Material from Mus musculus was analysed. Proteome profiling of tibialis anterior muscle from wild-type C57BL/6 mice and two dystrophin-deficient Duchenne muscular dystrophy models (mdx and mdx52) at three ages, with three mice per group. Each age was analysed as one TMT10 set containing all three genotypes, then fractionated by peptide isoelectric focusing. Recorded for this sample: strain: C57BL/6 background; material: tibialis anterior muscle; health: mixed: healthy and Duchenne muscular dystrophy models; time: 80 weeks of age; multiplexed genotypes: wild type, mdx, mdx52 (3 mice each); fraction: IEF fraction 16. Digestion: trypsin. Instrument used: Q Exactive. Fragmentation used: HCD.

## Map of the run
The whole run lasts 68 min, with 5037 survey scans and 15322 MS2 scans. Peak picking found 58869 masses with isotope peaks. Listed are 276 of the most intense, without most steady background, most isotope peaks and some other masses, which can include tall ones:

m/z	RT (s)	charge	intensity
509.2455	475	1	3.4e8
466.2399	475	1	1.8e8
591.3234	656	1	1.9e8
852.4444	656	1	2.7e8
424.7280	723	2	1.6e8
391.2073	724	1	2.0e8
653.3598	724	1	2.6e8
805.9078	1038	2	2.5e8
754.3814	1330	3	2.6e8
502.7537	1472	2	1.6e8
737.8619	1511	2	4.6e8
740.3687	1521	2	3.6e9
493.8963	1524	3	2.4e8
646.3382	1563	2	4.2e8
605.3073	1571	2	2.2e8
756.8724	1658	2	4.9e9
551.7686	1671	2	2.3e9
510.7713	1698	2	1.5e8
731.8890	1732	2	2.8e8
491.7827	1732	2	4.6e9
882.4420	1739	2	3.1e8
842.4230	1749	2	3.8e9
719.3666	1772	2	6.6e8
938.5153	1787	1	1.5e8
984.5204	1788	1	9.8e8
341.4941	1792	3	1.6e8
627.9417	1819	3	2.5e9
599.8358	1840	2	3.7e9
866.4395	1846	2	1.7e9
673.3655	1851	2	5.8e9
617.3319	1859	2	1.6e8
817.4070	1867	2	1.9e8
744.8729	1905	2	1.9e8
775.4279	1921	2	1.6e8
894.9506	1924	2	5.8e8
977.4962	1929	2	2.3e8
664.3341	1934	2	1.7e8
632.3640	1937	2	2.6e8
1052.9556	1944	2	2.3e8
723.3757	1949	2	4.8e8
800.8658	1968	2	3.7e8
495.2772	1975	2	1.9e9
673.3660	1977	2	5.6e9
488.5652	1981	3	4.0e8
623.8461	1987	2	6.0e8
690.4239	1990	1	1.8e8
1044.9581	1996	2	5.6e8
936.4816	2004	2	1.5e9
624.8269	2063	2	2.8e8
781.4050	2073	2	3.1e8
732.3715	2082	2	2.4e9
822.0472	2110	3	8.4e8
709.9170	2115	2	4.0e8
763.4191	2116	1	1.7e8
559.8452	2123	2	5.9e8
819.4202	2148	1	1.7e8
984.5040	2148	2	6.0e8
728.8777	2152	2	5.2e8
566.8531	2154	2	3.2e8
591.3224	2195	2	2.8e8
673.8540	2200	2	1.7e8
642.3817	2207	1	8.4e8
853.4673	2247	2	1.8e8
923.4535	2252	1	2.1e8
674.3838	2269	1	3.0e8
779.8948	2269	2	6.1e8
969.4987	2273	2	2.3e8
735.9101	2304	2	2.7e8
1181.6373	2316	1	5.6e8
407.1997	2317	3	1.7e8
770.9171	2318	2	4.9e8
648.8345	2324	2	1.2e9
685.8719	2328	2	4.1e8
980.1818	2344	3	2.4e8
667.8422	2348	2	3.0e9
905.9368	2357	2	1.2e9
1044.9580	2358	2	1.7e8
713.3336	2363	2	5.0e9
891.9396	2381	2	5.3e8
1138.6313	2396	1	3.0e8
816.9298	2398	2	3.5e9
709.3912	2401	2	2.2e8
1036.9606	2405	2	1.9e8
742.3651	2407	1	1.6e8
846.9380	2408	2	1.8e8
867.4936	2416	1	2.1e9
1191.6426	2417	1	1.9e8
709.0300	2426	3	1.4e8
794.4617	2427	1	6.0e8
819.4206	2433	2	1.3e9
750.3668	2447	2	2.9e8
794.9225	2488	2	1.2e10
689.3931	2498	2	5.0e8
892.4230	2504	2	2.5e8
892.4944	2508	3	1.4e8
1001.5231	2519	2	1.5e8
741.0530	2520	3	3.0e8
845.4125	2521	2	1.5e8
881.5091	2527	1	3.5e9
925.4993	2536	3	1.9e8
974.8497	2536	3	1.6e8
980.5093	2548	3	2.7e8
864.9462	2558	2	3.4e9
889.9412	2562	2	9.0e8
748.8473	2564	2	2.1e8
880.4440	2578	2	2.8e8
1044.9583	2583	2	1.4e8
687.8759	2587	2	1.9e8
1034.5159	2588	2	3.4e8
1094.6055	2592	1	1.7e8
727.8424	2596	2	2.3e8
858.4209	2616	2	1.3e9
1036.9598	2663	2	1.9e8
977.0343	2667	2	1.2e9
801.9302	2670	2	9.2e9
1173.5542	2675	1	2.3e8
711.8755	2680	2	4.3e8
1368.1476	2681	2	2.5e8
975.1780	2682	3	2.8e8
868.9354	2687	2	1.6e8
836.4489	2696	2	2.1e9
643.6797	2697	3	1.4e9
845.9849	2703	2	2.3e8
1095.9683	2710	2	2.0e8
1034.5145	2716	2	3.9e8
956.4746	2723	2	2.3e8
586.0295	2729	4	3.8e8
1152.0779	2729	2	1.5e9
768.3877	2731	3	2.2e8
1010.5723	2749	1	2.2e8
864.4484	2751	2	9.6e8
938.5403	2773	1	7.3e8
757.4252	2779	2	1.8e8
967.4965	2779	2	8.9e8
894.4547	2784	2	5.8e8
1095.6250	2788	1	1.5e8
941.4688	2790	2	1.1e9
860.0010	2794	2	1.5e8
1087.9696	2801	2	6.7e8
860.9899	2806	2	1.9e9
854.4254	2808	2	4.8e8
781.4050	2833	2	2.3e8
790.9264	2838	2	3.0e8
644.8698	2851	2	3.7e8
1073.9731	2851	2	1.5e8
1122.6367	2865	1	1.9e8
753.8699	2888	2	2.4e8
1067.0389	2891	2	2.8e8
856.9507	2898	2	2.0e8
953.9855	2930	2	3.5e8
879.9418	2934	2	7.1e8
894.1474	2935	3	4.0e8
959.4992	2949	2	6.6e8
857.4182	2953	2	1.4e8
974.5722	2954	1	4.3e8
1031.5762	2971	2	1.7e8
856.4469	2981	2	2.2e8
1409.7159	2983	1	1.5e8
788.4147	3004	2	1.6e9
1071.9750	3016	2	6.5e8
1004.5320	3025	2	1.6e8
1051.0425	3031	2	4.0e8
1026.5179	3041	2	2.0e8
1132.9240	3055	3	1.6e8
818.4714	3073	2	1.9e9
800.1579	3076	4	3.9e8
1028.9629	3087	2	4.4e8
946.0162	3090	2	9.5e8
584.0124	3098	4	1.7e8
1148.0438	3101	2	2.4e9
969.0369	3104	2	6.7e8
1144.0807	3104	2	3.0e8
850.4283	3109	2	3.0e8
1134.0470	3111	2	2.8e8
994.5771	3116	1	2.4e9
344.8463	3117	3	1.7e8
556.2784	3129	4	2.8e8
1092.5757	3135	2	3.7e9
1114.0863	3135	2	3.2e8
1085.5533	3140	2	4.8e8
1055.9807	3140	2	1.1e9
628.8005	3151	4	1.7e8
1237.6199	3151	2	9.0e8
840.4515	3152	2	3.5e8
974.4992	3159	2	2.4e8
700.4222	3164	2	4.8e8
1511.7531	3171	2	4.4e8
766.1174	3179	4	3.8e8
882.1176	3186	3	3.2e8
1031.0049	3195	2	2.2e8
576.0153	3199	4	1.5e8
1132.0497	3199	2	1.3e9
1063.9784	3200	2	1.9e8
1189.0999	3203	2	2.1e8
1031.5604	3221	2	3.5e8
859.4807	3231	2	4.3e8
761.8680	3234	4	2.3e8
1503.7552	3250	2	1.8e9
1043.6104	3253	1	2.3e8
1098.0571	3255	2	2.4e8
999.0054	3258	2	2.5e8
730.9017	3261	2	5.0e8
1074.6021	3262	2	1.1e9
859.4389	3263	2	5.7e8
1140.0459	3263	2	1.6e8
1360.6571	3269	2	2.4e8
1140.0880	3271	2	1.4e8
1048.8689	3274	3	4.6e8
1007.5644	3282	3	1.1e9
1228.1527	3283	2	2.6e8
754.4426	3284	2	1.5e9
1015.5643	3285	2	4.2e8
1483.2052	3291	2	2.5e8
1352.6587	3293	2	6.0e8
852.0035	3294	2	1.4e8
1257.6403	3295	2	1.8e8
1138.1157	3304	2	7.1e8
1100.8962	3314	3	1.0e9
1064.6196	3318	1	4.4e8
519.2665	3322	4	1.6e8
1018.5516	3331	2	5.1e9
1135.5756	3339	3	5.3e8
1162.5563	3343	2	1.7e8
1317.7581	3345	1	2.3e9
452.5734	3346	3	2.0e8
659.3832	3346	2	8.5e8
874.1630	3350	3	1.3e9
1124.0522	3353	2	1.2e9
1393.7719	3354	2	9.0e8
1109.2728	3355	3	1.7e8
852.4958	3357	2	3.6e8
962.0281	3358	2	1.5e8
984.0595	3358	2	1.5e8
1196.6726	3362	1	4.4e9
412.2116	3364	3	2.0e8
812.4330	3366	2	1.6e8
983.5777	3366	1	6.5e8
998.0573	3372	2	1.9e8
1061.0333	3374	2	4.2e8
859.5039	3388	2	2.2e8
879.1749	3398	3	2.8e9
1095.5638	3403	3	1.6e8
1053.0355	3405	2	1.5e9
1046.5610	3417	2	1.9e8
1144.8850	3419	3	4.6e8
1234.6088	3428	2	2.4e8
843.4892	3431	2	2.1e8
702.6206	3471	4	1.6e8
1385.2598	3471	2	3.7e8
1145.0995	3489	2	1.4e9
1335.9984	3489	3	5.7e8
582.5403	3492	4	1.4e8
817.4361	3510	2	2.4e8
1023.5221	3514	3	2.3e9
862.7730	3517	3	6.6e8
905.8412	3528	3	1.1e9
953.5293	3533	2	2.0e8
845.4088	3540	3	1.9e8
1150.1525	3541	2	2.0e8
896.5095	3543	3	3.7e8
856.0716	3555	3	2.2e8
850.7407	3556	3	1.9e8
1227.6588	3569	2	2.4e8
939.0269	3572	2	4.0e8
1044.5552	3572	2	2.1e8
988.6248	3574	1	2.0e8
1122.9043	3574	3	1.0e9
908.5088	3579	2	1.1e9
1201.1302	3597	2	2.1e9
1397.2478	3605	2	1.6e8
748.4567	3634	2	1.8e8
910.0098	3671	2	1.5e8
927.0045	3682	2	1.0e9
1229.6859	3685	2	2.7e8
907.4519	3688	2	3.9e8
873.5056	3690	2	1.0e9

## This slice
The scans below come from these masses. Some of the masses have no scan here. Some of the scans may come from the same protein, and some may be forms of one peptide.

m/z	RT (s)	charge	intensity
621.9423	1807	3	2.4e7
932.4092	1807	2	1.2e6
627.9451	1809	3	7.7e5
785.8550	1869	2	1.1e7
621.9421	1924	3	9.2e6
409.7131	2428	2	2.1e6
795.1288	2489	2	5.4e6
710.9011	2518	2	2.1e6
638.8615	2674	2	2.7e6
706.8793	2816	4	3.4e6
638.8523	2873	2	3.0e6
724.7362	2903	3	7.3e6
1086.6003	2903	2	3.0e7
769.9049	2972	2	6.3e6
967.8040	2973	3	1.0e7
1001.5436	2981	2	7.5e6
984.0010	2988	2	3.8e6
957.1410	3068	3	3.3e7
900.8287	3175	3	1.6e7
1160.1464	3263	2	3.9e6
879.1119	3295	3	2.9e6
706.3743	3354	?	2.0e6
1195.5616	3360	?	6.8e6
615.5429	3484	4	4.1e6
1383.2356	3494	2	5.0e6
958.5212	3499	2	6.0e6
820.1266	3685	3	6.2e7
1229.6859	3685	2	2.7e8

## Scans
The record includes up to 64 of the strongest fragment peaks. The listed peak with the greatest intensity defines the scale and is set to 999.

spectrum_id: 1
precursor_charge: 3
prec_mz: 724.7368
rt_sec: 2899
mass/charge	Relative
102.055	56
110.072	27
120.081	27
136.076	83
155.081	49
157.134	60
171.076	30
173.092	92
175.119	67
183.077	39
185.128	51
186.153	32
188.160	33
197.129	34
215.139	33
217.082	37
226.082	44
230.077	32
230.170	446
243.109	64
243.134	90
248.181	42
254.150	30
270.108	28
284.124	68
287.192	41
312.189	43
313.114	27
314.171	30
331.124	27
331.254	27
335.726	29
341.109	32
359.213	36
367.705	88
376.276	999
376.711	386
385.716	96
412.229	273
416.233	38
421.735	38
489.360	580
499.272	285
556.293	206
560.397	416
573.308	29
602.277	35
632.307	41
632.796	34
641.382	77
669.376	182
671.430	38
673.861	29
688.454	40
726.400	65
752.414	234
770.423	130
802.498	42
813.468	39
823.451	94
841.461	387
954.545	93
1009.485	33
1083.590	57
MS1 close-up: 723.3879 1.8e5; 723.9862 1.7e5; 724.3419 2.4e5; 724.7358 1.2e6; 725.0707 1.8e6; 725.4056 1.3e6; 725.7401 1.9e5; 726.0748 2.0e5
Marked peaks: y1 (376.276), y2 (489.360), y3 (560.397), y4 (688.454), y5 (802.498), y12^2 (752.414), b1 (287.192), b3 (499.272), b4 (556.293), b5 (669.376), b6 (770.423), b7 (841.461), b8 (954.545), b9 (1083.590), y4-NH3 (671.430), b7-H2O (823.451), a5 (641.382), a7 (813.468), internal-TA-H2O (155.081), internal-AL-CO (157.134), internal-TA (173.092), internal-AL (185.128), internal-LT-H2O (197.129), internal-LT (215.139), internal-TD (217.082), internal-DN (230.077), internal-NQ (243.109), internal-LE (243.134), internal-PDG (270.108), internal-TDN-H2O (313.114), internal-ALE (314.171), internal-TDN (331.124), immonium E (102.055), intact tag (230.170)
Hits:
* (tmt)-GPDGLTALEATDNQAIK(tmt): 99%

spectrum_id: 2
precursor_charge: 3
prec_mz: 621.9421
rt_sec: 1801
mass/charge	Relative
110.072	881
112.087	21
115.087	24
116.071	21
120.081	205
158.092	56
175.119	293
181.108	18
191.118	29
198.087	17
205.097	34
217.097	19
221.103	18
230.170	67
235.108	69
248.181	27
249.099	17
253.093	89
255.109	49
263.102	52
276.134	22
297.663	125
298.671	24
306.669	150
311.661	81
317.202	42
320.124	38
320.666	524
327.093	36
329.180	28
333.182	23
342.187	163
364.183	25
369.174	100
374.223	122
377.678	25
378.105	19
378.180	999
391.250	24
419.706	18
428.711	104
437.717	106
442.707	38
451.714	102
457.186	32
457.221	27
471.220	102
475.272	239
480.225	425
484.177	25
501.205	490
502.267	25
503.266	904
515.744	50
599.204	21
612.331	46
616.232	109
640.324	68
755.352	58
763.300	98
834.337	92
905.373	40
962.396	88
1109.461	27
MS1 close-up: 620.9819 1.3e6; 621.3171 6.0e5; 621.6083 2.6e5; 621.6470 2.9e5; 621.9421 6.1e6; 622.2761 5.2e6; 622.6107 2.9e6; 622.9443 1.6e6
Marked peaks: y1 (175.119), y5 (501.205), y6 (616.232), y7 (763.300), y8 (834.337), y9 (905.373), y10 (962.396), y11 (1109.461), b1 (317.202), b2 (374.223), b3 (503.266), b4 (640.324), b4^2 (320.666), b5 (755.352), b5^2 (378.180), b6^2 (451.714), b7^2 (480.225), b8^2 (515.744), y1-NH3 (158.092), y2-NH3 (255.109), y5-NH3 (484.177), y6-NH3 (599.204), b4-H2O^2 (311.661), b5-H2O^2 (369.174), b6-H2O^2 (442.707), b7-H2O^2 (471.220), a3 (475.272), a4 (612.331), internal-FG (205.097), internal-DF-CO (235.108), internal-HD (253.093), internal-DF (263.102), internal-FGA (276.134), internal-DFG (320.124), internal-GDGD(-h2o) (327.093), internal-HDFG (457.186), immonium H (110.072), immonium R-NH3 (112.087), immonium F (120.081), intact tag (230.170)
Hits:
* (tmt)-SGEHDFGAAFDGDGD(-h2o)R: 70%
* (tmt)-SGEHDFGAAFDGD(-h2o)GDR: 20%

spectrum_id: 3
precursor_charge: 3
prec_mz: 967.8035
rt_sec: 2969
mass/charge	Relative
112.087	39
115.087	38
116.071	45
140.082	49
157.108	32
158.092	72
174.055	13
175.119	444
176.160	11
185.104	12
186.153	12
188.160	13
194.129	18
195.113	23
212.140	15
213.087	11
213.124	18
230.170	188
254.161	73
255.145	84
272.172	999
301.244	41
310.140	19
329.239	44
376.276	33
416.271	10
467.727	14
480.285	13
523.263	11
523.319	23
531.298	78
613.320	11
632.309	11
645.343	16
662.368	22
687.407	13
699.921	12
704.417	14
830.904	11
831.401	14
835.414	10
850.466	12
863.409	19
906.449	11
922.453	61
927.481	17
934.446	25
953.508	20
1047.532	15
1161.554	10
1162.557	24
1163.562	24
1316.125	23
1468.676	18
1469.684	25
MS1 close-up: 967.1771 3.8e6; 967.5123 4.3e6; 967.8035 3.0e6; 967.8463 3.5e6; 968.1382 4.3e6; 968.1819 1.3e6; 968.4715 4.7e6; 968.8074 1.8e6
Marked peaks: y1 (175.119), y2 (272.172), b1 (329.239), b2 (416.271), b3 (531.298), b4 (645.343), b5 (863.409), b6 (934.446), b7 (1047.532), b8 (1162.557), y1-H2O (157.108), y1-NH3 (158.092), y2-H2O (254.161), y2-NH3 (255.145), a1 (301.244), a5 (835.414), a6 (906.449), internal-PP (195.113), internal-PD (213.087), internal-PPD (310.140), immonium R-NH3 (112.087), intact tag (230.170), b8 13C (1163.562)
Hits:
* (tmt)-VSDNW(diox)AIDSSAVSDWNVGRPPDPR: 40%

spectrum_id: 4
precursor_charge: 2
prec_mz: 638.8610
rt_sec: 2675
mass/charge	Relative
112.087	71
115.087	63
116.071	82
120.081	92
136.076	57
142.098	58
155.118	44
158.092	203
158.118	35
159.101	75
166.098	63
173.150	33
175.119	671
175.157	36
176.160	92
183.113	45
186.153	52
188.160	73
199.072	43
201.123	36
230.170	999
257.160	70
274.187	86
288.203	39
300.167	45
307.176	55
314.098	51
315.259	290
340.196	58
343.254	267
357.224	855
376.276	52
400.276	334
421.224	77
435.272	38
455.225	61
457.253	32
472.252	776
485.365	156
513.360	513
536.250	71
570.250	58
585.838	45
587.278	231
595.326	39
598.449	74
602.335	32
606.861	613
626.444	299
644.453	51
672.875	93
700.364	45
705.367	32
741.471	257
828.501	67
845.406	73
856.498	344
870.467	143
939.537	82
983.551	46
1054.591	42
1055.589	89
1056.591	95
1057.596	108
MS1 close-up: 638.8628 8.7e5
Marked peaks: y1 (175.119), y2 (274.187), y3 (421.224), y4 (536.250), b1 (343.254), b2 (400.276), b3 (513.360), b4 (626.444), b5 (741.471), b6 (856.498), y1-NH3 (158.092), y2-NH3 (257.160), y3-CH4SO (357.224), y4-CH4SO (472.252), y5-CH4SO (587.278), y6-CH4SO (700.364), y8-CH4SO (870.467), b7-CH4SO (939.537), a1 (315.259), a3 (485.365), a4 (598.449), a6 (828.501), parent-CH4SO^2 (606.861), immonium R-NH3 (112.087), intact tag (230.170)
Hits:
* (tmt)-IGLIN(deam)DM(ox)VR: 99%

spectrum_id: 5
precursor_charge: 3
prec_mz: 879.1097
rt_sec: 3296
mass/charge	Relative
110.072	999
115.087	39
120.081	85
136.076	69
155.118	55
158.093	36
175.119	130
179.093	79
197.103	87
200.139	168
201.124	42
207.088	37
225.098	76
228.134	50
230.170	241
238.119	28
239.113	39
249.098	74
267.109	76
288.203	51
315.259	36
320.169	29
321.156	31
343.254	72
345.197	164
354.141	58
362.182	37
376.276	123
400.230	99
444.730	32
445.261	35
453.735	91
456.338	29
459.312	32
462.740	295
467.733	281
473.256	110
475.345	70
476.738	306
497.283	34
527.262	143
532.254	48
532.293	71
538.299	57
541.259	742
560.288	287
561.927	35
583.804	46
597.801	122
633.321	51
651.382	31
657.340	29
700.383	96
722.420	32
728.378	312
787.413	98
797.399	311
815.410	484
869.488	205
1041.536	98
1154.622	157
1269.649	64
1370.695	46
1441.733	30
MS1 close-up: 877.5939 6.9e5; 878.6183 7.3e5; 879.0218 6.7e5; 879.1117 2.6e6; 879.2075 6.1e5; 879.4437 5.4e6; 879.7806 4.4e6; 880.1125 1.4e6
Marked peaks: y1 (175.119), y4 (538.299), y5 (651.382), y6 (722.420), y7 (869.488), y9 (1041.536), y10 (1154.622), y11 (1269.649), y12 (1370.695), y13 (1441.733), b1 (345.197), b2 (473.256), b3 (560.288), b4 (657.340), b5 (728.378), b6 (815.410), b7^2 (476.738), b8^2 (541.259), b9^2 (597.801), b10^2 (633.321), y1-NH3 (158.093), y2-NH3 (321.156), b6-H2O (797.399), b7-H2O^2 (467.733), b8-H2O^2 (532.254), a2 (445.261), a3 (532.293), a5 (700.383), a6 (787.413), internal-SH-CO (197.103), internal-IS (201.124), internal-SH-H2O (207.088), internal-SH (225.098), internal-HE-CO (239.113), internal-HE-H2O (249.098), internal-HE (267.109), internal-SHE (354.141), immonium H (110.072), immonium F (120.081), immonium Y (136.076), intact tag (230.170)
Hits:
* (tmt)-DQSPASHEIATN(deam)LGDFAISLYR: 99%

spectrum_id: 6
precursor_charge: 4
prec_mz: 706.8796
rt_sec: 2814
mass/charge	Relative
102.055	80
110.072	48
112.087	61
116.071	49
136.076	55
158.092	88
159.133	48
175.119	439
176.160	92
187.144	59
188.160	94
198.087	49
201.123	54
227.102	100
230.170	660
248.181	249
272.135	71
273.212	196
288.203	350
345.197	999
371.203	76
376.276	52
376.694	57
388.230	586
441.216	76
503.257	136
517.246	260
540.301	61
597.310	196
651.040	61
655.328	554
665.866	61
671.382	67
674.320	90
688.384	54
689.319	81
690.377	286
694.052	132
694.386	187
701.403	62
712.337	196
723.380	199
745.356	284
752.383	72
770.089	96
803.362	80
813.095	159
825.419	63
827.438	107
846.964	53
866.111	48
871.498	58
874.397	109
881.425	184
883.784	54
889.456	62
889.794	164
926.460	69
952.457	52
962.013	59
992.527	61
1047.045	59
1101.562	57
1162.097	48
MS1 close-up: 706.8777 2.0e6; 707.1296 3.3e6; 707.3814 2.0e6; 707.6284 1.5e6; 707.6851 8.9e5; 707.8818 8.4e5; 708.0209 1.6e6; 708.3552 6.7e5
Marked peaks: y1 (175.119), y3 (388.230), y4 (503.257), y6 (689.319), y10^2 (690.377), y13^3 (651.040), y14^3 (694.052), y16^3 (770.089), y18^3 (827.438), b1 (345.197), b3 (517.246), b5 (745.356), b6 (874.397), b8^2 (665.866), b9^2 (723.380), b16^3 (813.095), y1-NH3 (158.092), y2-NH3 (272.135), y3-NH3 (371.203), internal-DEVK(tmt) (701.403), immonium E (102.055), immonium R-NH3 (112.087), immonium Y (136.076), intact tag (230.170), y14^3 13C (694.386)
Hits:
* (tmt)-N(deam)GDLDEVK(tmt)DYVAK(tmt)GEDVNR: 99%

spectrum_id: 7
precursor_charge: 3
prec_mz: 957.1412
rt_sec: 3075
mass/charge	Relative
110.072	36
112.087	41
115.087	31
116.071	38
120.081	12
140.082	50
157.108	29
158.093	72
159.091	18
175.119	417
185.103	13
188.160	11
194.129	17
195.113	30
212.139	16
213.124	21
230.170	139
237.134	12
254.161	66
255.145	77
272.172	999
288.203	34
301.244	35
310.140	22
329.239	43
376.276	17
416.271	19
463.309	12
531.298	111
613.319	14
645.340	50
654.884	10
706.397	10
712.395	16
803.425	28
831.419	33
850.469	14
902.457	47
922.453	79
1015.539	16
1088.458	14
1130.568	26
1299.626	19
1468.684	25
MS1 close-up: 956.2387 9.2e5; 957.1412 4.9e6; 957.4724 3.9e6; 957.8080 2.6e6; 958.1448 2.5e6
Marked peaks: y1 (175.119), y2 (272.172), b1 (329.239), b2 (416.271), b3 (531.298), b4 (645.340), b5 (831.419), b6 (902.457), b7 (1015.539), b8 (1130.568), b22^2 (1299.626), y1-H2O (157.108), y1-NH3 (158.093), y2-H2O (254.161), y2-NH3 (255.145), a1 (301.244), a5 (803.425), internal-PP (195.113), internal-PPD (310.140), immonium R-NH3 (112.087), immonium W (159.091), intact tag (230.170)
Hits:
* (tmt)-VSDNWAIDSSAVSDWNVGRPPDPR: 90%

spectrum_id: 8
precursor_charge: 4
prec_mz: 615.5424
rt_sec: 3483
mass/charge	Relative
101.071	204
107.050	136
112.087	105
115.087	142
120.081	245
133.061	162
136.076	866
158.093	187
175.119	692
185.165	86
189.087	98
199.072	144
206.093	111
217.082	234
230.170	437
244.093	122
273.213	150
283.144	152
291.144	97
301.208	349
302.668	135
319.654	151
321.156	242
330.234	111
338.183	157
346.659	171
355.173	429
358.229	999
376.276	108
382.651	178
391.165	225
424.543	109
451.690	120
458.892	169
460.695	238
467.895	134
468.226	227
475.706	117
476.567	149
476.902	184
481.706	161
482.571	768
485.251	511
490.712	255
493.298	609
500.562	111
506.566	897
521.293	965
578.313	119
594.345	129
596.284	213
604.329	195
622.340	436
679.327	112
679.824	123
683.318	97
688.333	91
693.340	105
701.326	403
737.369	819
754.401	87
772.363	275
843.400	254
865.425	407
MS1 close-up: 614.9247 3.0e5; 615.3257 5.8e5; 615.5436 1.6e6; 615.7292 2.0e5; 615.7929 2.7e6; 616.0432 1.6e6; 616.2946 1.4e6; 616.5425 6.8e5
Marked peaks: y1 (175.119), y2 (338.183), y3 (485.251), y5 (701.326), y6 (772.363), y7 (843.400), b1 (301.208), b2 (358.229), b3 (521.293), b4 (622.340), b5 (737.369), b6 (865.425), y1-NH3 (158.093), y2-NH3 (321.156), y3-NH3 (468.226), y4-H2O (596.284), y5-H2O (683.318), b4-H2O (604.329), a1 (273.213), a2 (330.234), a3 (493.298), a4 (594.345), internal-TD-CO (189.087), internal-TD-H2O (199.072), internal-TD (217.082), internal-DQ (244.093), immonium Q (101.071), immonium R-NH3 (112.087), immonium F (120.081), immonium Y (136.076), intact tag (230.170)
Hits:
* (tmt)-AGYTDQVVIGMDVAASEFYR plus a calcium ion in place of two protons (+37.947 Da), site not determined: 90%

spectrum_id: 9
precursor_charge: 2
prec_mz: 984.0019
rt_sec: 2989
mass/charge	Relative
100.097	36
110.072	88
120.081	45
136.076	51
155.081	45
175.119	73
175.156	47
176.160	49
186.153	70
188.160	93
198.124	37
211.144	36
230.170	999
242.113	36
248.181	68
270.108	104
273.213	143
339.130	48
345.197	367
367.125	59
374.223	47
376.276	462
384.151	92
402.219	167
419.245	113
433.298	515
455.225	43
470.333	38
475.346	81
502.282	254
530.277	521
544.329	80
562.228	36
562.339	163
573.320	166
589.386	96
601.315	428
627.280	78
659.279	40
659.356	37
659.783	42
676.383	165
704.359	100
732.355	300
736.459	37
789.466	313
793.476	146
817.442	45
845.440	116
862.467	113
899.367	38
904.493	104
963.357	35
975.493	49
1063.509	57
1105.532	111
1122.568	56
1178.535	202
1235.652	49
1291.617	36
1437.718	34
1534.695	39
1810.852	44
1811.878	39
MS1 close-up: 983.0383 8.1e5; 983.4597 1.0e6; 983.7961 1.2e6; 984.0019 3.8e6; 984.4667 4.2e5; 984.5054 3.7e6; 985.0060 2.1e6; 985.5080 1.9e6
Marked peaks: y1 (376.276), y2 (433.298), y3 (562.339), y4 (676.383), y5 (789.466), y6 (904.493), y7 (1122.568), y8 (1235.652), y10 (1437.718), b1 (345.197), b2 (402.219), b3 (530.277), b4 (601.315), b5 (732.355), b6 (845.440), b7 (1063.509), b8 (1178.535), b9 (1291.617), b11 (1534.695), y3-H2O (544.329), y4-NH3 (659.356), y7-NH3 (1105.532), a2 (374.223), a3 (502.282), a4 (573.320), a5 (704.359), a6 (817.442), parent-NH3^2 (975.493), intact tag (230.170)
Hits:
* (tmt)-DGQAMLW(diox)DLNEGK(tmt): 90%

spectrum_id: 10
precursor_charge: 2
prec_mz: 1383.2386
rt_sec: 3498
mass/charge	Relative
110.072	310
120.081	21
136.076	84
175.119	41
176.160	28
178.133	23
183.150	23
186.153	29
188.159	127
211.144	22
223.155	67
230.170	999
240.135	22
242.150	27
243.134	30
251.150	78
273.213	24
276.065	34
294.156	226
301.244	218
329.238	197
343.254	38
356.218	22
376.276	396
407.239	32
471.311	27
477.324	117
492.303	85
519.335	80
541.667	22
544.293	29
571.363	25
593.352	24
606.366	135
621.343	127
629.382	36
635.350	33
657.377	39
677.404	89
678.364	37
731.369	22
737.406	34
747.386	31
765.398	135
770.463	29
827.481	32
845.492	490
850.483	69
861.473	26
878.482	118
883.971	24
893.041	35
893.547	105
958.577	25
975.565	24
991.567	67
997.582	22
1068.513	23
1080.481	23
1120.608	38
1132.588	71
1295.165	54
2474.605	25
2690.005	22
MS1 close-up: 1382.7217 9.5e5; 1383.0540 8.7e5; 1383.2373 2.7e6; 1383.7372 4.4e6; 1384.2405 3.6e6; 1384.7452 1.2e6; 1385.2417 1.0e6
Marked peaks: y1 (376.276), y2 (519.335), y3 (606.366), y4 (677.404), y6 (845.492), y7 (958.577), b1 (329.238), b2 (492.303), b3 (621.343), b4 (678.364), b5 (765.398), b6 (878.482), b7 (991.567), b8 (1120.608), y6-H2O (827.481), b5-H2O (747.386), a1 (301.244), a3 (593.352), a5 (737.406), a6 (850.483), internal-IP-CO (183.150), internal-IP (211.144), internal-PAA (240.135), internal-LE (243.134), internal-DC(cam) (276.065), internal-ILE (356.218), immonium Y (136.076), intact tag (230.170)
Hits:
* (tmt)-VYEGSILEADC(cam)DILIPAASE(me)K(tmt): 90%

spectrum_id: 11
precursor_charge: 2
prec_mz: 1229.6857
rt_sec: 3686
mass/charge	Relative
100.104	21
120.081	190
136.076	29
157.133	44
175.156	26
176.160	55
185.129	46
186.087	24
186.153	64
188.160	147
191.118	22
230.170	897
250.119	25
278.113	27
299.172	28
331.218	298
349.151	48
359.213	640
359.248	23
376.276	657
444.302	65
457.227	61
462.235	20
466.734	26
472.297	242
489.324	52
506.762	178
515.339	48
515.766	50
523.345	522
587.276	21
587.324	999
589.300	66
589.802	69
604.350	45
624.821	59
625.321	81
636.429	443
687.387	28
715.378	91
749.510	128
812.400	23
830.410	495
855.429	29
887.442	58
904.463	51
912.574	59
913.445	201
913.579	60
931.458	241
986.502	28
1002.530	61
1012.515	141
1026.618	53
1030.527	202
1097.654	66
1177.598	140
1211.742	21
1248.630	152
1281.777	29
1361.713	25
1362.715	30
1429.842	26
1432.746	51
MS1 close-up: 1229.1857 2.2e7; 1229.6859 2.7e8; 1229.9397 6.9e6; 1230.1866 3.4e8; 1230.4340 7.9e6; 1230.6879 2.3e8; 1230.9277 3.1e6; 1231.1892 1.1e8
Marked peaks: y1 (376.276), y2 (523.345), y3 (636.429), y4 (749.510), y5 (912.574), y6 (1026.618), y7 (1097.654), y9 (1281.777), b1 (359.213), b2 (472.297), b3 (587.324), b4 (715.378), b5 (830.410), b6 (931.458), b7 (1030.527), b8 (1177.598), b9 (1248.630), b10 (1361.713), b11 (1432.746), y1-NH3 (359.248), b5-H2O (812.400), b6-H2O (913.445), b7-H2O (1012.515), a1 (331.218), a2 (444.302), a4 (687.387), a7 (1002.530), internal-AL-CO (157.133), internal-AL (185.129), internal-AN (186.087), internal-NY-CO (250.119), internal-NY (278.113), internal-LAN (299.172), internal-ANY (349.151), internal-LANY (462.235), immonium F (120.081), immonium Y (136.076), intact tag (230.170), y5 13C (913.579), b10 13C (1362.715)
Hits:
* (tmt)-ELDQDTVFALANYILFK(tmt): 99%

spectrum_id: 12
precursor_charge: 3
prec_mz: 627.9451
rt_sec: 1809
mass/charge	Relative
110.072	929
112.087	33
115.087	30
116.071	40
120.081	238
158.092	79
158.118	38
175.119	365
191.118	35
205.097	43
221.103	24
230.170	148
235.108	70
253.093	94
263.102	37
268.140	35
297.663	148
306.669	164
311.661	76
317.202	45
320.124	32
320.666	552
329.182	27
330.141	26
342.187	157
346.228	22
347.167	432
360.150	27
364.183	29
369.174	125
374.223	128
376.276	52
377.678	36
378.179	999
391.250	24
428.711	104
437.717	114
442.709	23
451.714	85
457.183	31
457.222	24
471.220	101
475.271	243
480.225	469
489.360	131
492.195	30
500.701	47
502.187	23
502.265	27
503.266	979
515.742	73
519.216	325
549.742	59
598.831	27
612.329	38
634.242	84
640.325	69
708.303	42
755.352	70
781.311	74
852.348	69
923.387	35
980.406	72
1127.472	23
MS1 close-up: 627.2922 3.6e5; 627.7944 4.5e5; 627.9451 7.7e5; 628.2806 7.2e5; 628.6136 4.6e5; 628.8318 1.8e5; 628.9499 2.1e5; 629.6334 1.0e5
Marked peaks: y1 (175.119), y3 (347.167), y5 (519.216), y6 (634.242), y7 (781.311), y8 (852.348), y9 (923.387), y10 (980.406), y11 (1127.472), b1 (317.202), b2 (374.223), b3 (503.266), b4 (640.325), b4^2 (320.666), b5 (755.352), b5^2 (378.179), b6^2 (451.714), b7^2 (480.225), b8^2 (515.742), y1-NH3 (158.092), y3-NH3 (330.141), y5-NH3 (502.187), b4-H2O^2 (311.661), b5-H2O^2 (369.174), b6-H2O^2 (442.709), b7-H2O^2 (471.220), a2 (346.228), a3 (475.271), a4 (612.329), internal-FG (205.097), internal-DF-CO (235.108), internal-HD (253.093), internal-DF (263.102), internal-DFG (320.124), internal-HDFG (457.183), immonium H (110.072), immonium R-NH3 (112.087), immonium F (120.081), intact tag (230.170)
Hits:
* (tmt)-SGEHDFGAAFDGDGDR: 99%

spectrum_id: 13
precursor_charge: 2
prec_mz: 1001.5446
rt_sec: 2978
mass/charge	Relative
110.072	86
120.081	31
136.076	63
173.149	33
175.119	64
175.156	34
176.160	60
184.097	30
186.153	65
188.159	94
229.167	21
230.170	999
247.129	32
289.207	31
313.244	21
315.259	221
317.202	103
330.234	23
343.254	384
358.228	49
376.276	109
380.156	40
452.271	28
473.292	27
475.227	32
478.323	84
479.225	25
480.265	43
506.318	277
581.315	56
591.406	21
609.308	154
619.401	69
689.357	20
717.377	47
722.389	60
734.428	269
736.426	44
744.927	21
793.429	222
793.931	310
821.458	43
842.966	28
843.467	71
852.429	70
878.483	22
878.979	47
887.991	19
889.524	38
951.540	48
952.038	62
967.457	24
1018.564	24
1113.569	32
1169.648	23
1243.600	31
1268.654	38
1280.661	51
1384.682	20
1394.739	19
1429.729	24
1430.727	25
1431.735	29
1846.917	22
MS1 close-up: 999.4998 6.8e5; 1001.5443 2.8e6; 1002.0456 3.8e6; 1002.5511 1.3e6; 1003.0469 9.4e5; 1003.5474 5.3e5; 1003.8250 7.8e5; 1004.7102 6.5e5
Marked peaks: y1 (376.276), y5 (889.524), y6 (1018.564), y8 (1268.654), b1 (343.254), b2 (506.318), b3 (619.401), b4 (734.428), b5 (821.458), b7 (1113.569), a1 (315.259), a2 (478.323), a3 (591.406), immonium Y (136.076), intact tag (230.170)
Hits:
* (tmt)-LYIDSYEK(succ)DVAK(tmt): 90%

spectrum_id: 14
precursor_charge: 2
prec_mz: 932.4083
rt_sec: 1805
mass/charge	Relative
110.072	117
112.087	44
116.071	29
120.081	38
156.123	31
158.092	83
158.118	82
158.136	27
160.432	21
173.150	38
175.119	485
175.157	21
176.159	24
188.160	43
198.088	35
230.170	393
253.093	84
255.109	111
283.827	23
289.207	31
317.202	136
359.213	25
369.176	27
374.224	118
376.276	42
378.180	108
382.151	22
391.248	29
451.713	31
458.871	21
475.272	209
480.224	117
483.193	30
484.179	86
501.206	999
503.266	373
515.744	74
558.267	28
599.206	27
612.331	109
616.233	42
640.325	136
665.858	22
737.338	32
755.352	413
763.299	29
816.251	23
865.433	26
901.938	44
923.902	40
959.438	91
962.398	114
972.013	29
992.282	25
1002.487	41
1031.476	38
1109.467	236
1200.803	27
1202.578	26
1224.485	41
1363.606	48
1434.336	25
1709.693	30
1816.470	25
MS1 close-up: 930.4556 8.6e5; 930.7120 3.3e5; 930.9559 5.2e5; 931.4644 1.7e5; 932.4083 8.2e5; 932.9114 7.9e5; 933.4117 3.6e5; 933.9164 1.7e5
Compared with scan 12, this peptide measures about 18.01 Da lighter. The peaks in common include scan 12's b1, b2, b3, b4, b5, b8^2 and y1. Shifted by that mass: scan 12's y5 to 501.206, y6 to 616.233, y7 to 763.299, y10 to 962.398, y11 to 1109.467.
Marked peaks: y1 (175.119), y5 (501.206), y6 (616.233), y7 (763.299), y10 (962.398), y11 (1109.467), y12 (1224.485), b1 (317.202), b2 (374.224), b3 (503.266), b4 (640.325), b5 (755.352), b7 (959.438), b8^2 (515.744), b11 (1363.606), y1-NH3 (158.092), y2-NH3 (255.109), y5-H2O (483.193), y5-NH3 (484.179), y6-NH3 (599.206), b5-H2O (737.338), a1 (289.207), a3 (475.272), a4 (612.331), parent-NH3^2 (923.902), internal-HD (253.093), immonium H (110.072), immonium R-NH3 (112.087), immonium F (120.081), intact tag (230.170)
Hits:
* (tmt)-SGEHDFGAAFDGDGD(-h2o)R: 70%
* (tmt)-SGEHDFGAAFDGD(-h2o)GDR: 20%

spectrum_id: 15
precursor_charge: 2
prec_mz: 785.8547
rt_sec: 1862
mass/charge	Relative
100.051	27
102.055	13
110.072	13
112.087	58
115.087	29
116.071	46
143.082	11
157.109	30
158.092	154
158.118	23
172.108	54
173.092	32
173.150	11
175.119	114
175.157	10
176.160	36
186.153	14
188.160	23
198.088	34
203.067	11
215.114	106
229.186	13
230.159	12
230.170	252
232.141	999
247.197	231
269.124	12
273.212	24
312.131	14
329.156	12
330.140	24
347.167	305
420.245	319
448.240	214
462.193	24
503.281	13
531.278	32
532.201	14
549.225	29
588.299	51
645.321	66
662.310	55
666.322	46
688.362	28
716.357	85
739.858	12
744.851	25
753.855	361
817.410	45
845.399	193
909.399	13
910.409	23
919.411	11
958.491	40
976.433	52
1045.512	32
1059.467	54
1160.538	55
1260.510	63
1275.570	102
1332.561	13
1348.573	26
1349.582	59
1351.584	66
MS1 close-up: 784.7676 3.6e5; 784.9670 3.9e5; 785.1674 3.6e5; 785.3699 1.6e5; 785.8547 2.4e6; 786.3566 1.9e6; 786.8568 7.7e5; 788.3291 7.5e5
Marked peaks: y1 (175.119), y2 (232.141), y3 (347.167), y4 (462.193), y5 (549.225), y6 (662.310), y9 (919.411), y10 (976.433), b1 (448.240), b6 (909.399), y1-H2O (157.109), y1-NH3 (158.092), y2-NH3 (215.114), y3-H2O (329.156), y3-NH3 (330.140), y5-NH3 (532.201), y11-CH4SO (1059.467), b2-CH4SO (531.278), b3-CH4SO (588.299), b4-CH4SO (645.321), b5-CH4SO (716.357), b6-CH4SO (845.399), b8-CH4SO (1045.512), b9-CH4SO (1160.538), b10-CH4SO (1275.570), a1 (420.245), parent-CH4SO^2 (753.855), internal-SD (203.067), immonium E (102.055), immonium R-NH3 (112.087), intact tag (230.170)
Hits:
* (tmt)-W(diox)M(ox)GGAELSDDGR: 90%

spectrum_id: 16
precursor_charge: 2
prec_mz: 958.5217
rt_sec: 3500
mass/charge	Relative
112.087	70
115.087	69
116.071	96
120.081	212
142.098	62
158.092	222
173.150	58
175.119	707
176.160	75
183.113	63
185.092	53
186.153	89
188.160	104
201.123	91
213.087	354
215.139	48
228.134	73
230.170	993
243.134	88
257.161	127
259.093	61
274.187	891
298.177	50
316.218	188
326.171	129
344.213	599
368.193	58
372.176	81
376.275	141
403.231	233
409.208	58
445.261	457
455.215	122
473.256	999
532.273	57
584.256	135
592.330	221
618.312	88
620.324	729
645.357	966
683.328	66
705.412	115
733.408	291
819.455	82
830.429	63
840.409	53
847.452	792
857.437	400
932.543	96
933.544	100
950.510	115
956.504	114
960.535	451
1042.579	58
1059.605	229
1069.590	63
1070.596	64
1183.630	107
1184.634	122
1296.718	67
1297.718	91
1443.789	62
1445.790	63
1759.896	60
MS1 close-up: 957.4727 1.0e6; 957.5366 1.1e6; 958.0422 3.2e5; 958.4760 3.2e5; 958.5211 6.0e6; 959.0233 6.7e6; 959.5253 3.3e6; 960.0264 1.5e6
Marked peaks: y1 (175.119), y2 (274.187), y3 (403.231), y4 (532.273), y5 (645.357), y7 (857.437), y8 (956.504), y9 (1069.590), y10 (1183.630), y11 (1296.718), y12 (1443.789), b1 (344.213), b2 (473.256), b3 (620.324), b4 (733.408), b5 (847.452), b6 (960.535), b7 (1059.605), y1-NH3 (158.092), y2-NH3 (257.161), y7-NH3 (840.409), b5-NH3 (830.429), b7-NH3 (1042.579), a1 (316.218), a2 (445.261), a4 (705.412), a5 (819.455), a6 (932.543), internal-PD-CO (185.092), internal-PD (213.087), internal-IE-CO (215.139), internal-LN (228.134), internal-IE (243.134), internal-EE (259.093), internal-PDI (326.171), internal-IEE (372.176), internal-PDIE (455.215), internal-PDIEE (584.256), internal-PDIEEV (683.328), immonium R-NH3 (112.087), immonium F (120.081), intact tag (230.170), a6 13C (933.544), y9 13C (1070.596), y10 13C (1184.634), y11 13C (1297.718)
Hits:
* (tmt)-NEFLNLVPDIEEVR: 99%

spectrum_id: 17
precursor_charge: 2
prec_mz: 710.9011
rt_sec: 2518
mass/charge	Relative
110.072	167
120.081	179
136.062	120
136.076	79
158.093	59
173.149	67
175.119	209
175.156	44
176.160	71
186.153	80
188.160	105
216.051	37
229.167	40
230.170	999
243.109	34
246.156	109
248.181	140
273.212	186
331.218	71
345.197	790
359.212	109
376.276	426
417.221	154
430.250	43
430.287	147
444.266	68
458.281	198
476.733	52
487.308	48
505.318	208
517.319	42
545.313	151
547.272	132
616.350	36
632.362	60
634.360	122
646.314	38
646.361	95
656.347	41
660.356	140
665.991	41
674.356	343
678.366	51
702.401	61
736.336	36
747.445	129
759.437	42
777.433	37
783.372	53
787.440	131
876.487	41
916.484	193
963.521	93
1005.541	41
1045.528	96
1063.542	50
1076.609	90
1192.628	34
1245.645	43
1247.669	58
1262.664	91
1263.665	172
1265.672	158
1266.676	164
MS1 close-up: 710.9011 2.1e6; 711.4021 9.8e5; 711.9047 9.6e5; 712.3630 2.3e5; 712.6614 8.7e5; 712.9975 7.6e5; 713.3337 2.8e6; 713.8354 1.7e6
Marked peaks: y1 (376.276), y2 (505.318), y3 (634.360), y4 (747.445), y5 (876.487), y6 (963.521), y7 (1076.609), b1 (345.197), b2 (458.281), b3 (545.313), b4 (674.356), b5 (787.440), b6 (916.484), b7 (1045.528), y2-H2O (487.308), y3-H2O (616.350), b4-H2O (656.347), a2 (430.287), a3 (517.319), a4 (646.361), intact tag (230.170)
Hits:
* (tmt)-DLSELEEK(tmt): 99%
Further peaks fit a co-eluting peptide: (tmt)-EAFTVIDQNR, charge 2, m/z 711.38; its peaks: y1 (175.119), y3 (417.221), b2 (430.250), b4 (678.366), b5 (777.433), b7 (1005.541)

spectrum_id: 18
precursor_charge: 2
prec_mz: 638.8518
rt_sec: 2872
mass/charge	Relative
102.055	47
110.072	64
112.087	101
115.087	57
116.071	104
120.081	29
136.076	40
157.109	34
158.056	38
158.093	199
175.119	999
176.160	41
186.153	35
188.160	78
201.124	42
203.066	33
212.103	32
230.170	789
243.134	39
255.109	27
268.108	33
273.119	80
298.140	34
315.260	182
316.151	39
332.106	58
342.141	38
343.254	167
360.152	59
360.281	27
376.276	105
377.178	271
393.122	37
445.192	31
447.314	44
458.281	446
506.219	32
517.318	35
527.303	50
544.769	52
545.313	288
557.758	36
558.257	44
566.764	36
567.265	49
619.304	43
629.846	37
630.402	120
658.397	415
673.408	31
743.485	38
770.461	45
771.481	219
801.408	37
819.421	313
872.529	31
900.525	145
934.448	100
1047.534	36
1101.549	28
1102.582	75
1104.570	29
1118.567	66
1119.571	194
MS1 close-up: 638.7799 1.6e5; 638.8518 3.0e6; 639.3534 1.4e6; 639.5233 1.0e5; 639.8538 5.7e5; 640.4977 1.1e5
Marked peaks: y1 (175.119), y3 (377.178), y4 (506.219), y5 (619.304), y7 (819.421), y8 (934.448), b1 (343.254), b2 (458.281), b3 (545.313), b4 (658.397), b5 (771.481), b6 (900.525), b8 (1102.582), y1-H2O (157.109), y1-NH3 (158.093), y2-NH3 (273.119), y3-NH3 (360.152), y7-H2O (801.408), b3-H2O (527.303), a1 (315.260), a3 (517.318), a4 (630.402), a5 (743.485), a6 (872.529), parent-H2O^2 (629.846), internal-SL (201.124), internal-DS (203.066), internal-LE (243.134), internal-DSL-H2O (298.140), internal-DSL (316.151), internal-ESD (332.106), internal-LESD (445.192), immonium E (102.055), immonium R-NH3 (112.087), intact tag (230.170)
Hits:
* (tmt)-IDSLLESDR: 99%

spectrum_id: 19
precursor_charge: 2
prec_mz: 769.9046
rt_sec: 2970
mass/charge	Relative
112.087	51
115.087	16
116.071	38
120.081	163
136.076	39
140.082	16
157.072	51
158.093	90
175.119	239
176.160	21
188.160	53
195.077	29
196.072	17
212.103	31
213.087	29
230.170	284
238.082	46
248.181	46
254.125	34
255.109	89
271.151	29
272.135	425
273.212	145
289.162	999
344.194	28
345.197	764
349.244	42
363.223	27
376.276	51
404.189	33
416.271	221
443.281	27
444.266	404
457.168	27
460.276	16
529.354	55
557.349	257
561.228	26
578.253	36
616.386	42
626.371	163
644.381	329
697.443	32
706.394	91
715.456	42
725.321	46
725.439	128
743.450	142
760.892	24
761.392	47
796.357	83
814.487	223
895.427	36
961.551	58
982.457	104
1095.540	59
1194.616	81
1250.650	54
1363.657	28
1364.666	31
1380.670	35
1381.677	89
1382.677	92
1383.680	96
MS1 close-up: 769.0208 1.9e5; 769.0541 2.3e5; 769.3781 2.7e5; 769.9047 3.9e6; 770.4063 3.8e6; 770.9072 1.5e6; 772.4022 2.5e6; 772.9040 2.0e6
Marked peaks: y1 (175.119), y2 (289.162), y3 (404.189), y5 (578.253), y6 (725.321), y7 (796.357), y8 (895.427), y9 (982.457), y10 (1095.540), y11 (1194.616), b1 (345.197), b2 (444.266), b3 (557.349), b4 (644.381), b5 (743.450), b6 (814.487), b7 (961.551), b10 (1250.650), y1-NH3 (158.093), y2-H2O (271.151), y2-NH3 (272.135), y5-NH3 (561.228), b4-H2O (626.371), b5-H2O (725.439), a2 (416.271), a3 (529.354), a4 (616.386), a5 (715.456), parent-H2O^2 (760.892), parent-NH3^2 (761.392), immonium R-NH3 (112.087), immonium F (120.081), intact tag (230.170)
Hits:
* (tmt)-DVLSVAFSSDNR: 99%

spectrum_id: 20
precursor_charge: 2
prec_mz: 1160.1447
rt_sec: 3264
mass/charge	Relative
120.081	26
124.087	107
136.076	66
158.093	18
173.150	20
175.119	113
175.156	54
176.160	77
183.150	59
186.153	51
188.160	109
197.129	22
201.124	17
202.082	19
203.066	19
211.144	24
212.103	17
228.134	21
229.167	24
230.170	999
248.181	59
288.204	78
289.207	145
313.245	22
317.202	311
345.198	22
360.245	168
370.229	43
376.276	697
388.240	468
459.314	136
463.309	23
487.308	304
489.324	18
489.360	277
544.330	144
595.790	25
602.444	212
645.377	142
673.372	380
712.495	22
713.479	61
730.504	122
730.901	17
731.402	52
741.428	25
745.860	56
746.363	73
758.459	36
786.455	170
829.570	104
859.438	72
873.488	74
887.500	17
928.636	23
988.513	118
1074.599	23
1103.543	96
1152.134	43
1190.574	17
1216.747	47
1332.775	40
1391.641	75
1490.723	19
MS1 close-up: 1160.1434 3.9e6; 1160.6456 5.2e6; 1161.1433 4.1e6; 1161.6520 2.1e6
Marked peaks: y1 (376.276), y2 (489.360), y3 (602.444), y4 (730.504), y5 (829.570), y6 (928.636), y9 (1216.747), b1 (317.202), b2 (388.240), b3 (487.308), b4 (544.330), b5 (673.372), b6 (786.455), b7 (873.488), b8 (988.513), b9 (1103.543), b10 (1190.574), b12 (1391.641), b13 (1490.723), y4-H2O (712.495), y4-NH3 (713.479), b2-H2O (370.229), a1 (289.207), a2 (360.245), a3 (459.314), a5 (645.377), a6 (758.459), internal-LS (201.124), internal-SN (202.082), internal-SD (203.066), internal-VQ (228.134), intact tag (230.170)
Hits:
* (tmt)-SAVGELSDDSSNVVQLIK(tmt): 99%

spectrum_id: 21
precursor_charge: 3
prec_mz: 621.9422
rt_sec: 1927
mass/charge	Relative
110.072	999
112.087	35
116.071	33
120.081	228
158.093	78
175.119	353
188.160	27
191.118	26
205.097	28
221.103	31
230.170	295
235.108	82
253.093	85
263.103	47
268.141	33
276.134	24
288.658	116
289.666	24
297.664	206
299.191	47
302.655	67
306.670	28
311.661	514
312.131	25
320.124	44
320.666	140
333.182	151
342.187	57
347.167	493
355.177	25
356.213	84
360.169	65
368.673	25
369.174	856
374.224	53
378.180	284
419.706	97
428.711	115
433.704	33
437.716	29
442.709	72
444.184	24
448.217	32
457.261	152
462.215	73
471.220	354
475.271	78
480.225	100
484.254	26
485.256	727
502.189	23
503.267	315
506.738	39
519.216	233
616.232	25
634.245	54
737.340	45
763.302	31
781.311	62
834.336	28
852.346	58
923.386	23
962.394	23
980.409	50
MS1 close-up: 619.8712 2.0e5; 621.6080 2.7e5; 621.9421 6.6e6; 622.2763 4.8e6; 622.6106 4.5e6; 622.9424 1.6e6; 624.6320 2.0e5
Compared with scan 12, this peptide measures about 18.01 Da lighter. Shared peaks include that scan's y1, y3, y5, y6, y7, y8, y9 and y10. Shifted by that mass, divided by the ion's charge: scan 12's b5 to 737.340, b5^2 to 369.174, b6^2 to 442.709, b7^2 to 471.220, b8^2 to 506.738.
Marked peaks: y1 (175.119), y3 (347.167), y5 (519.216), y6 (634.245), y7 (781.311), y8 (852.346), y9 (923.386), y10 (980.409), b2 (374.224), b3 (503.267), b4^2 (320.666), b5 (737.340), b5^2 (369.174), b6^2 (442.709), b7^2 (471.220), b8^2 (506.738), y1-NH3 (158.093), y4-H2O (444.184), y5-NH3 (502.189), y6-H2O (616.232), y7-H2O (763.302), y8-H2O (834.336), y10-H2O (962.394), b2-H2O (356.213), b3-H2O (485.256), b4-H2O^2 (311.661), b5-H2O^2 (360.169), b6-H2O^2 (433.704), b7-H2O^2 (462.215), a3 (475.271), internal-FG (205.097), internal-FD-CO (235.108), internal-FD (263.103), internal-FGA (276.134), internal-FDG (320.124), immonium H (110.072), immonium R-NH3 (112.087), immonium F (120.081), intact tag (230.170)
Hits:
* (tmt)-SGEHD(-h2o)FGAAFDGDGDR: 55%
* (tmt)-S(-h2o)GEHDFGAAFDGDGDR: 20%
* (tmt)-SGE(-h2o)HDFGAAFDGDGDR: 15%

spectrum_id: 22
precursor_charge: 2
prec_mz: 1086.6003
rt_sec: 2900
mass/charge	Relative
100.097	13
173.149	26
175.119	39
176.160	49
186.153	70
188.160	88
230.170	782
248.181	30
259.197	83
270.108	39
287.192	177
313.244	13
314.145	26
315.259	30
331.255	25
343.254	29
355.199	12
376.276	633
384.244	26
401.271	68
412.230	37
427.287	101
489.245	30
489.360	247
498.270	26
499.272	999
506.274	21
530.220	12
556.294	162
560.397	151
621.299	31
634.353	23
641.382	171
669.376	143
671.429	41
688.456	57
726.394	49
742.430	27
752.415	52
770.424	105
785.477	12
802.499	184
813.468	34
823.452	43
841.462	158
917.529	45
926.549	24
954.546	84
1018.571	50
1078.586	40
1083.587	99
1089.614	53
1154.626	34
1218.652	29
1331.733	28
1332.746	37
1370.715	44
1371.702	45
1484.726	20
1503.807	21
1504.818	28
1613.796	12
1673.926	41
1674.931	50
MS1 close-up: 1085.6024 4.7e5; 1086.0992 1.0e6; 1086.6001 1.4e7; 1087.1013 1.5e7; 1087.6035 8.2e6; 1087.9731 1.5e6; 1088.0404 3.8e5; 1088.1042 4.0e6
Same neutral mass as scan 1, at another charge and at about the same time. The peaks in common include that scan's b8, b9, y1, y2, y3, y4, y5 and y12^2.
Marked peaks: y1 (376.276), y2 (489.360), y3 (560.397), y4 (688.456), y5 (802.499), y6 (917.529), y7 (1018.571), y8 (1089.614), y9 (1218.652), y10 (1331.733), y12^2 (752.415), y14 (1673.926), b1 (287.192), b2 (384.244), b3 (499.272), b4 (556.294), b5 (669.376), b6 (770.424), b7 (841.462), b8 (954.546), b9 (1083.587), b10 (1154.626), y4-NH3 (671.429), y5-NH3 (785.477), b7-H2O (823.452), a1 (259.197), a5 (641.382), a6 (742.430), a7 (813.468), a8 (926.549), internal-PDG (270.108), internal-NQA (314.145), intact tag (230.170), y10 13C (1332.746), y14 13C (1674.931)
Hits:
* (tmt)-GPDGLTALEATDNQAIK(tmt): 99%

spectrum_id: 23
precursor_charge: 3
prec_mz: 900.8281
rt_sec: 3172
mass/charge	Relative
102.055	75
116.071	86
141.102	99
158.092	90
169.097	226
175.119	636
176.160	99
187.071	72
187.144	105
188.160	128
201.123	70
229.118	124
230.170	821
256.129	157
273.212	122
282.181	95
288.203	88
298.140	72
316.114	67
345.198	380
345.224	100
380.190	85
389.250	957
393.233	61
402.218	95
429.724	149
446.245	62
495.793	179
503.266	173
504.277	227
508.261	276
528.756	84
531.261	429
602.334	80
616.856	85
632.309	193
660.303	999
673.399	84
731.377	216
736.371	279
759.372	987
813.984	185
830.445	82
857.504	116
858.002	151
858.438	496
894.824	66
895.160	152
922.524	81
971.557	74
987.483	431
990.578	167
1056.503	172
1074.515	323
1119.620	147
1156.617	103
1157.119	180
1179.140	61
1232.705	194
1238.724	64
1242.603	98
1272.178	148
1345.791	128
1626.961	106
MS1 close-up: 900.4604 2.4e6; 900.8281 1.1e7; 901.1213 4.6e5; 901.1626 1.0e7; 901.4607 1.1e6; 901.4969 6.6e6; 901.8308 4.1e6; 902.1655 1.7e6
Marked peaks: y1 (175.119), y2 (288.203), y3 (389.250), y4 (504.277), y6 (990.578), y6^2 (495.793), y7 (1119.620), y8 (1232.705), y8^2 (616.856), y9 (1345.791), y9^2 (673.399), y12 (1626.961), y12^2 (813.984), y13^2 (857.504), y15^2 (971.557), b1 (345.198), b2 (402.218), b3 (531.261), b4 (660.303), b5 (759.372), b6 (858.438), b7 (987.483), b8 (1074.515), b10 (1242.603), b17^2 (1156.617), y1-NH3 (158.092), b8-H2O (1056.503), a3 (503.266), a4 (632.309), a5 (731.377), a6 (830.445), parent-H2O^3 (894.824), parent-NH3^3 (895.160), internal-PA-CO (141.102), internal-PA (169.097), internal-GE (187.071), internal-EV-CO (201.123), internal-EV (229.118), internal-SPA (256.129), internal-PAL (282.181), internal-GEE (316.114), internal-K(tmt)ED (602.334), immonium E (102.055), intact tag (230.170), y13^2 13C (858.002), b17^2 13C (1157.119)
Hits:
* (tmt)-DGEEVVESPALLLEK(tmt)EDTIR: 99%

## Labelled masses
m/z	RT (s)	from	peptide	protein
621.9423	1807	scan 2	(tmt)-SGEHDFGAAFDGDGD(-h2o)R (site uncertain)	Pgm1
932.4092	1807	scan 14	(tmt)-SGEHDFGAAFDGDGD(-h2o)R (site uncertain)	Pgm1
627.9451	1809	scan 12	(tmt)-SGEHDFGAAFDGDGDR	Pgm1
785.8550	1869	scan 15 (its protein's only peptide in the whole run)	(tmt)-W(diox)M(ox)GGAELSDDGR	Prep (rests on one peptide)
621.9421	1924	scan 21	(tmt)-SGEHD(-h2o)FGAAFDGDGDR (site uncertain)	Pgm1
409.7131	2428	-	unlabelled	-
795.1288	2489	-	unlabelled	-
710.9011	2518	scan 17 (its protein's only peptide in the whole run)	(tmt)-DLSELEEK(tmt)	Lcmt1 (rests on one peptide)
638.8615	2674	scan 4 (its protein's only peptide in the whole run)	(tmt)-IGLIN(deam)DM(ox)VR	Eif3a (rests on one peptide)
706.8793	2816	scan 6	(tmt)-N(deam)GDLDEVK(tmt)DYVAK(tmt)GEDVNR	Mtpn
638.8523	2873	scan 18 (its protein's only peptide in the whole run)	(tmt)-IDSLLESDR	Clu (rests on one peptide)
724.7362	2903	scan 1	(tmt)-GPDGLTALEATDNQAIK(tmt)	Mtpn
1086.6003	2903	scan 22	(tmt)-GPDGLTALEATDNQAIK(tmt)	Mtpn
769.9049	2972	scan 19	(tmt)-DVLSVAFSSDNR	Rack1
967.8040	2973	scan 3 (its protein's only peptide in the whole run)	(tmt)-VSDNW(diox)AIDSSAVSDWNVGRPPDPR (only a guess)	Acp1 (or a close relative), if the peptide is right (rests on one peptide)
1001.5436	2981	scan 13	(tmt)-LYIDSYEK(succ)DVAK(tmt)	Pgm1
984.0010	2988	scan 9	(tmt)-DGQAMLW(diox)DLNEGK(tmt)	Rack1
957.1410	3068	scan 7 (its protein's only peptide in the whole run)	(tmt)-VSDNWAIDSSAVSDWNVGRPPDPR	Acp1 (or a close relative) (rests on one peptide)
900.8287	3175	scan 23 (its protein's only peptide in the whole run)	(tmt)-DGEEVVESPALLLEK(tmt)EDTIR	Obsl1 (rests on one peptide)
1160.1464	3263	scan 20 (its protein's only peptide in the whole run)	(tmt)-SAVGELSDDSSNVVQLIK(tmt)	Itgb2 (rests on one peptide)
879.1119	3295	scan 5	(tmt)-DQSPASHEIATN(deam)LGDFAISLYR	Serpina1b (or a close relative)
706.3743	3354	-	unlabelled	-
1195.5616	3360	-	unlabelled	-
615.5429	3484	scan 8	(tmt)-AGYTDQVVIGMDVAASEFYR with a calcium ion in place of two protons (+37.947 Da); the site is not settled	Eno1
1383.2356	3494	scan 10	(tmt)-VYEGSILEADC(cam)DILIPAASE(me)K(tmt)	Glud1
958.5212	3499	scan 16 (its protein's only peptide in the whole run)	(tmt)-NEFLNLVPDIEEVR	Kif1b (rests on one peptide)
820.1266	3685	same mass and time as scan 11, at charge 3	(tmt)-ELDQDTVFALANYILFK(tmt)	Serpina1b
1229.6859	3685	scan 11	(tmt)-ELDQDTVFALANYILFK(tmt)	Serpina1b

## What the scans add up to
- Scans 1, 6 and 22: 2 peptides of Myotrophin (Mtpn, P62774). These scans cover residues 12-30 and 98-114 of its 118 residues.
- Scans 2, 12, 13, 14 and 21: 2 peptides of Phosphoglucomutase-1 (Pgm1, Q9D0F9). These scans cover residues 278-293 and 516-527 of its 562 residues.
- Scans 5 and 11: 2 peptides of Alpha-1-antitrypsin 1-2 (Serpina1b, P22599). These scans cover residues 36-57 and 193-209 of its 413 residues. 1 of the peptides could also come from a close relative.
- Scans 9 and 19: 2 peptides of Small ribosomal subunit protein RACK1 (Rack1, P68040). These scans cover residues 107-118 and 213-225 of its 317 residues.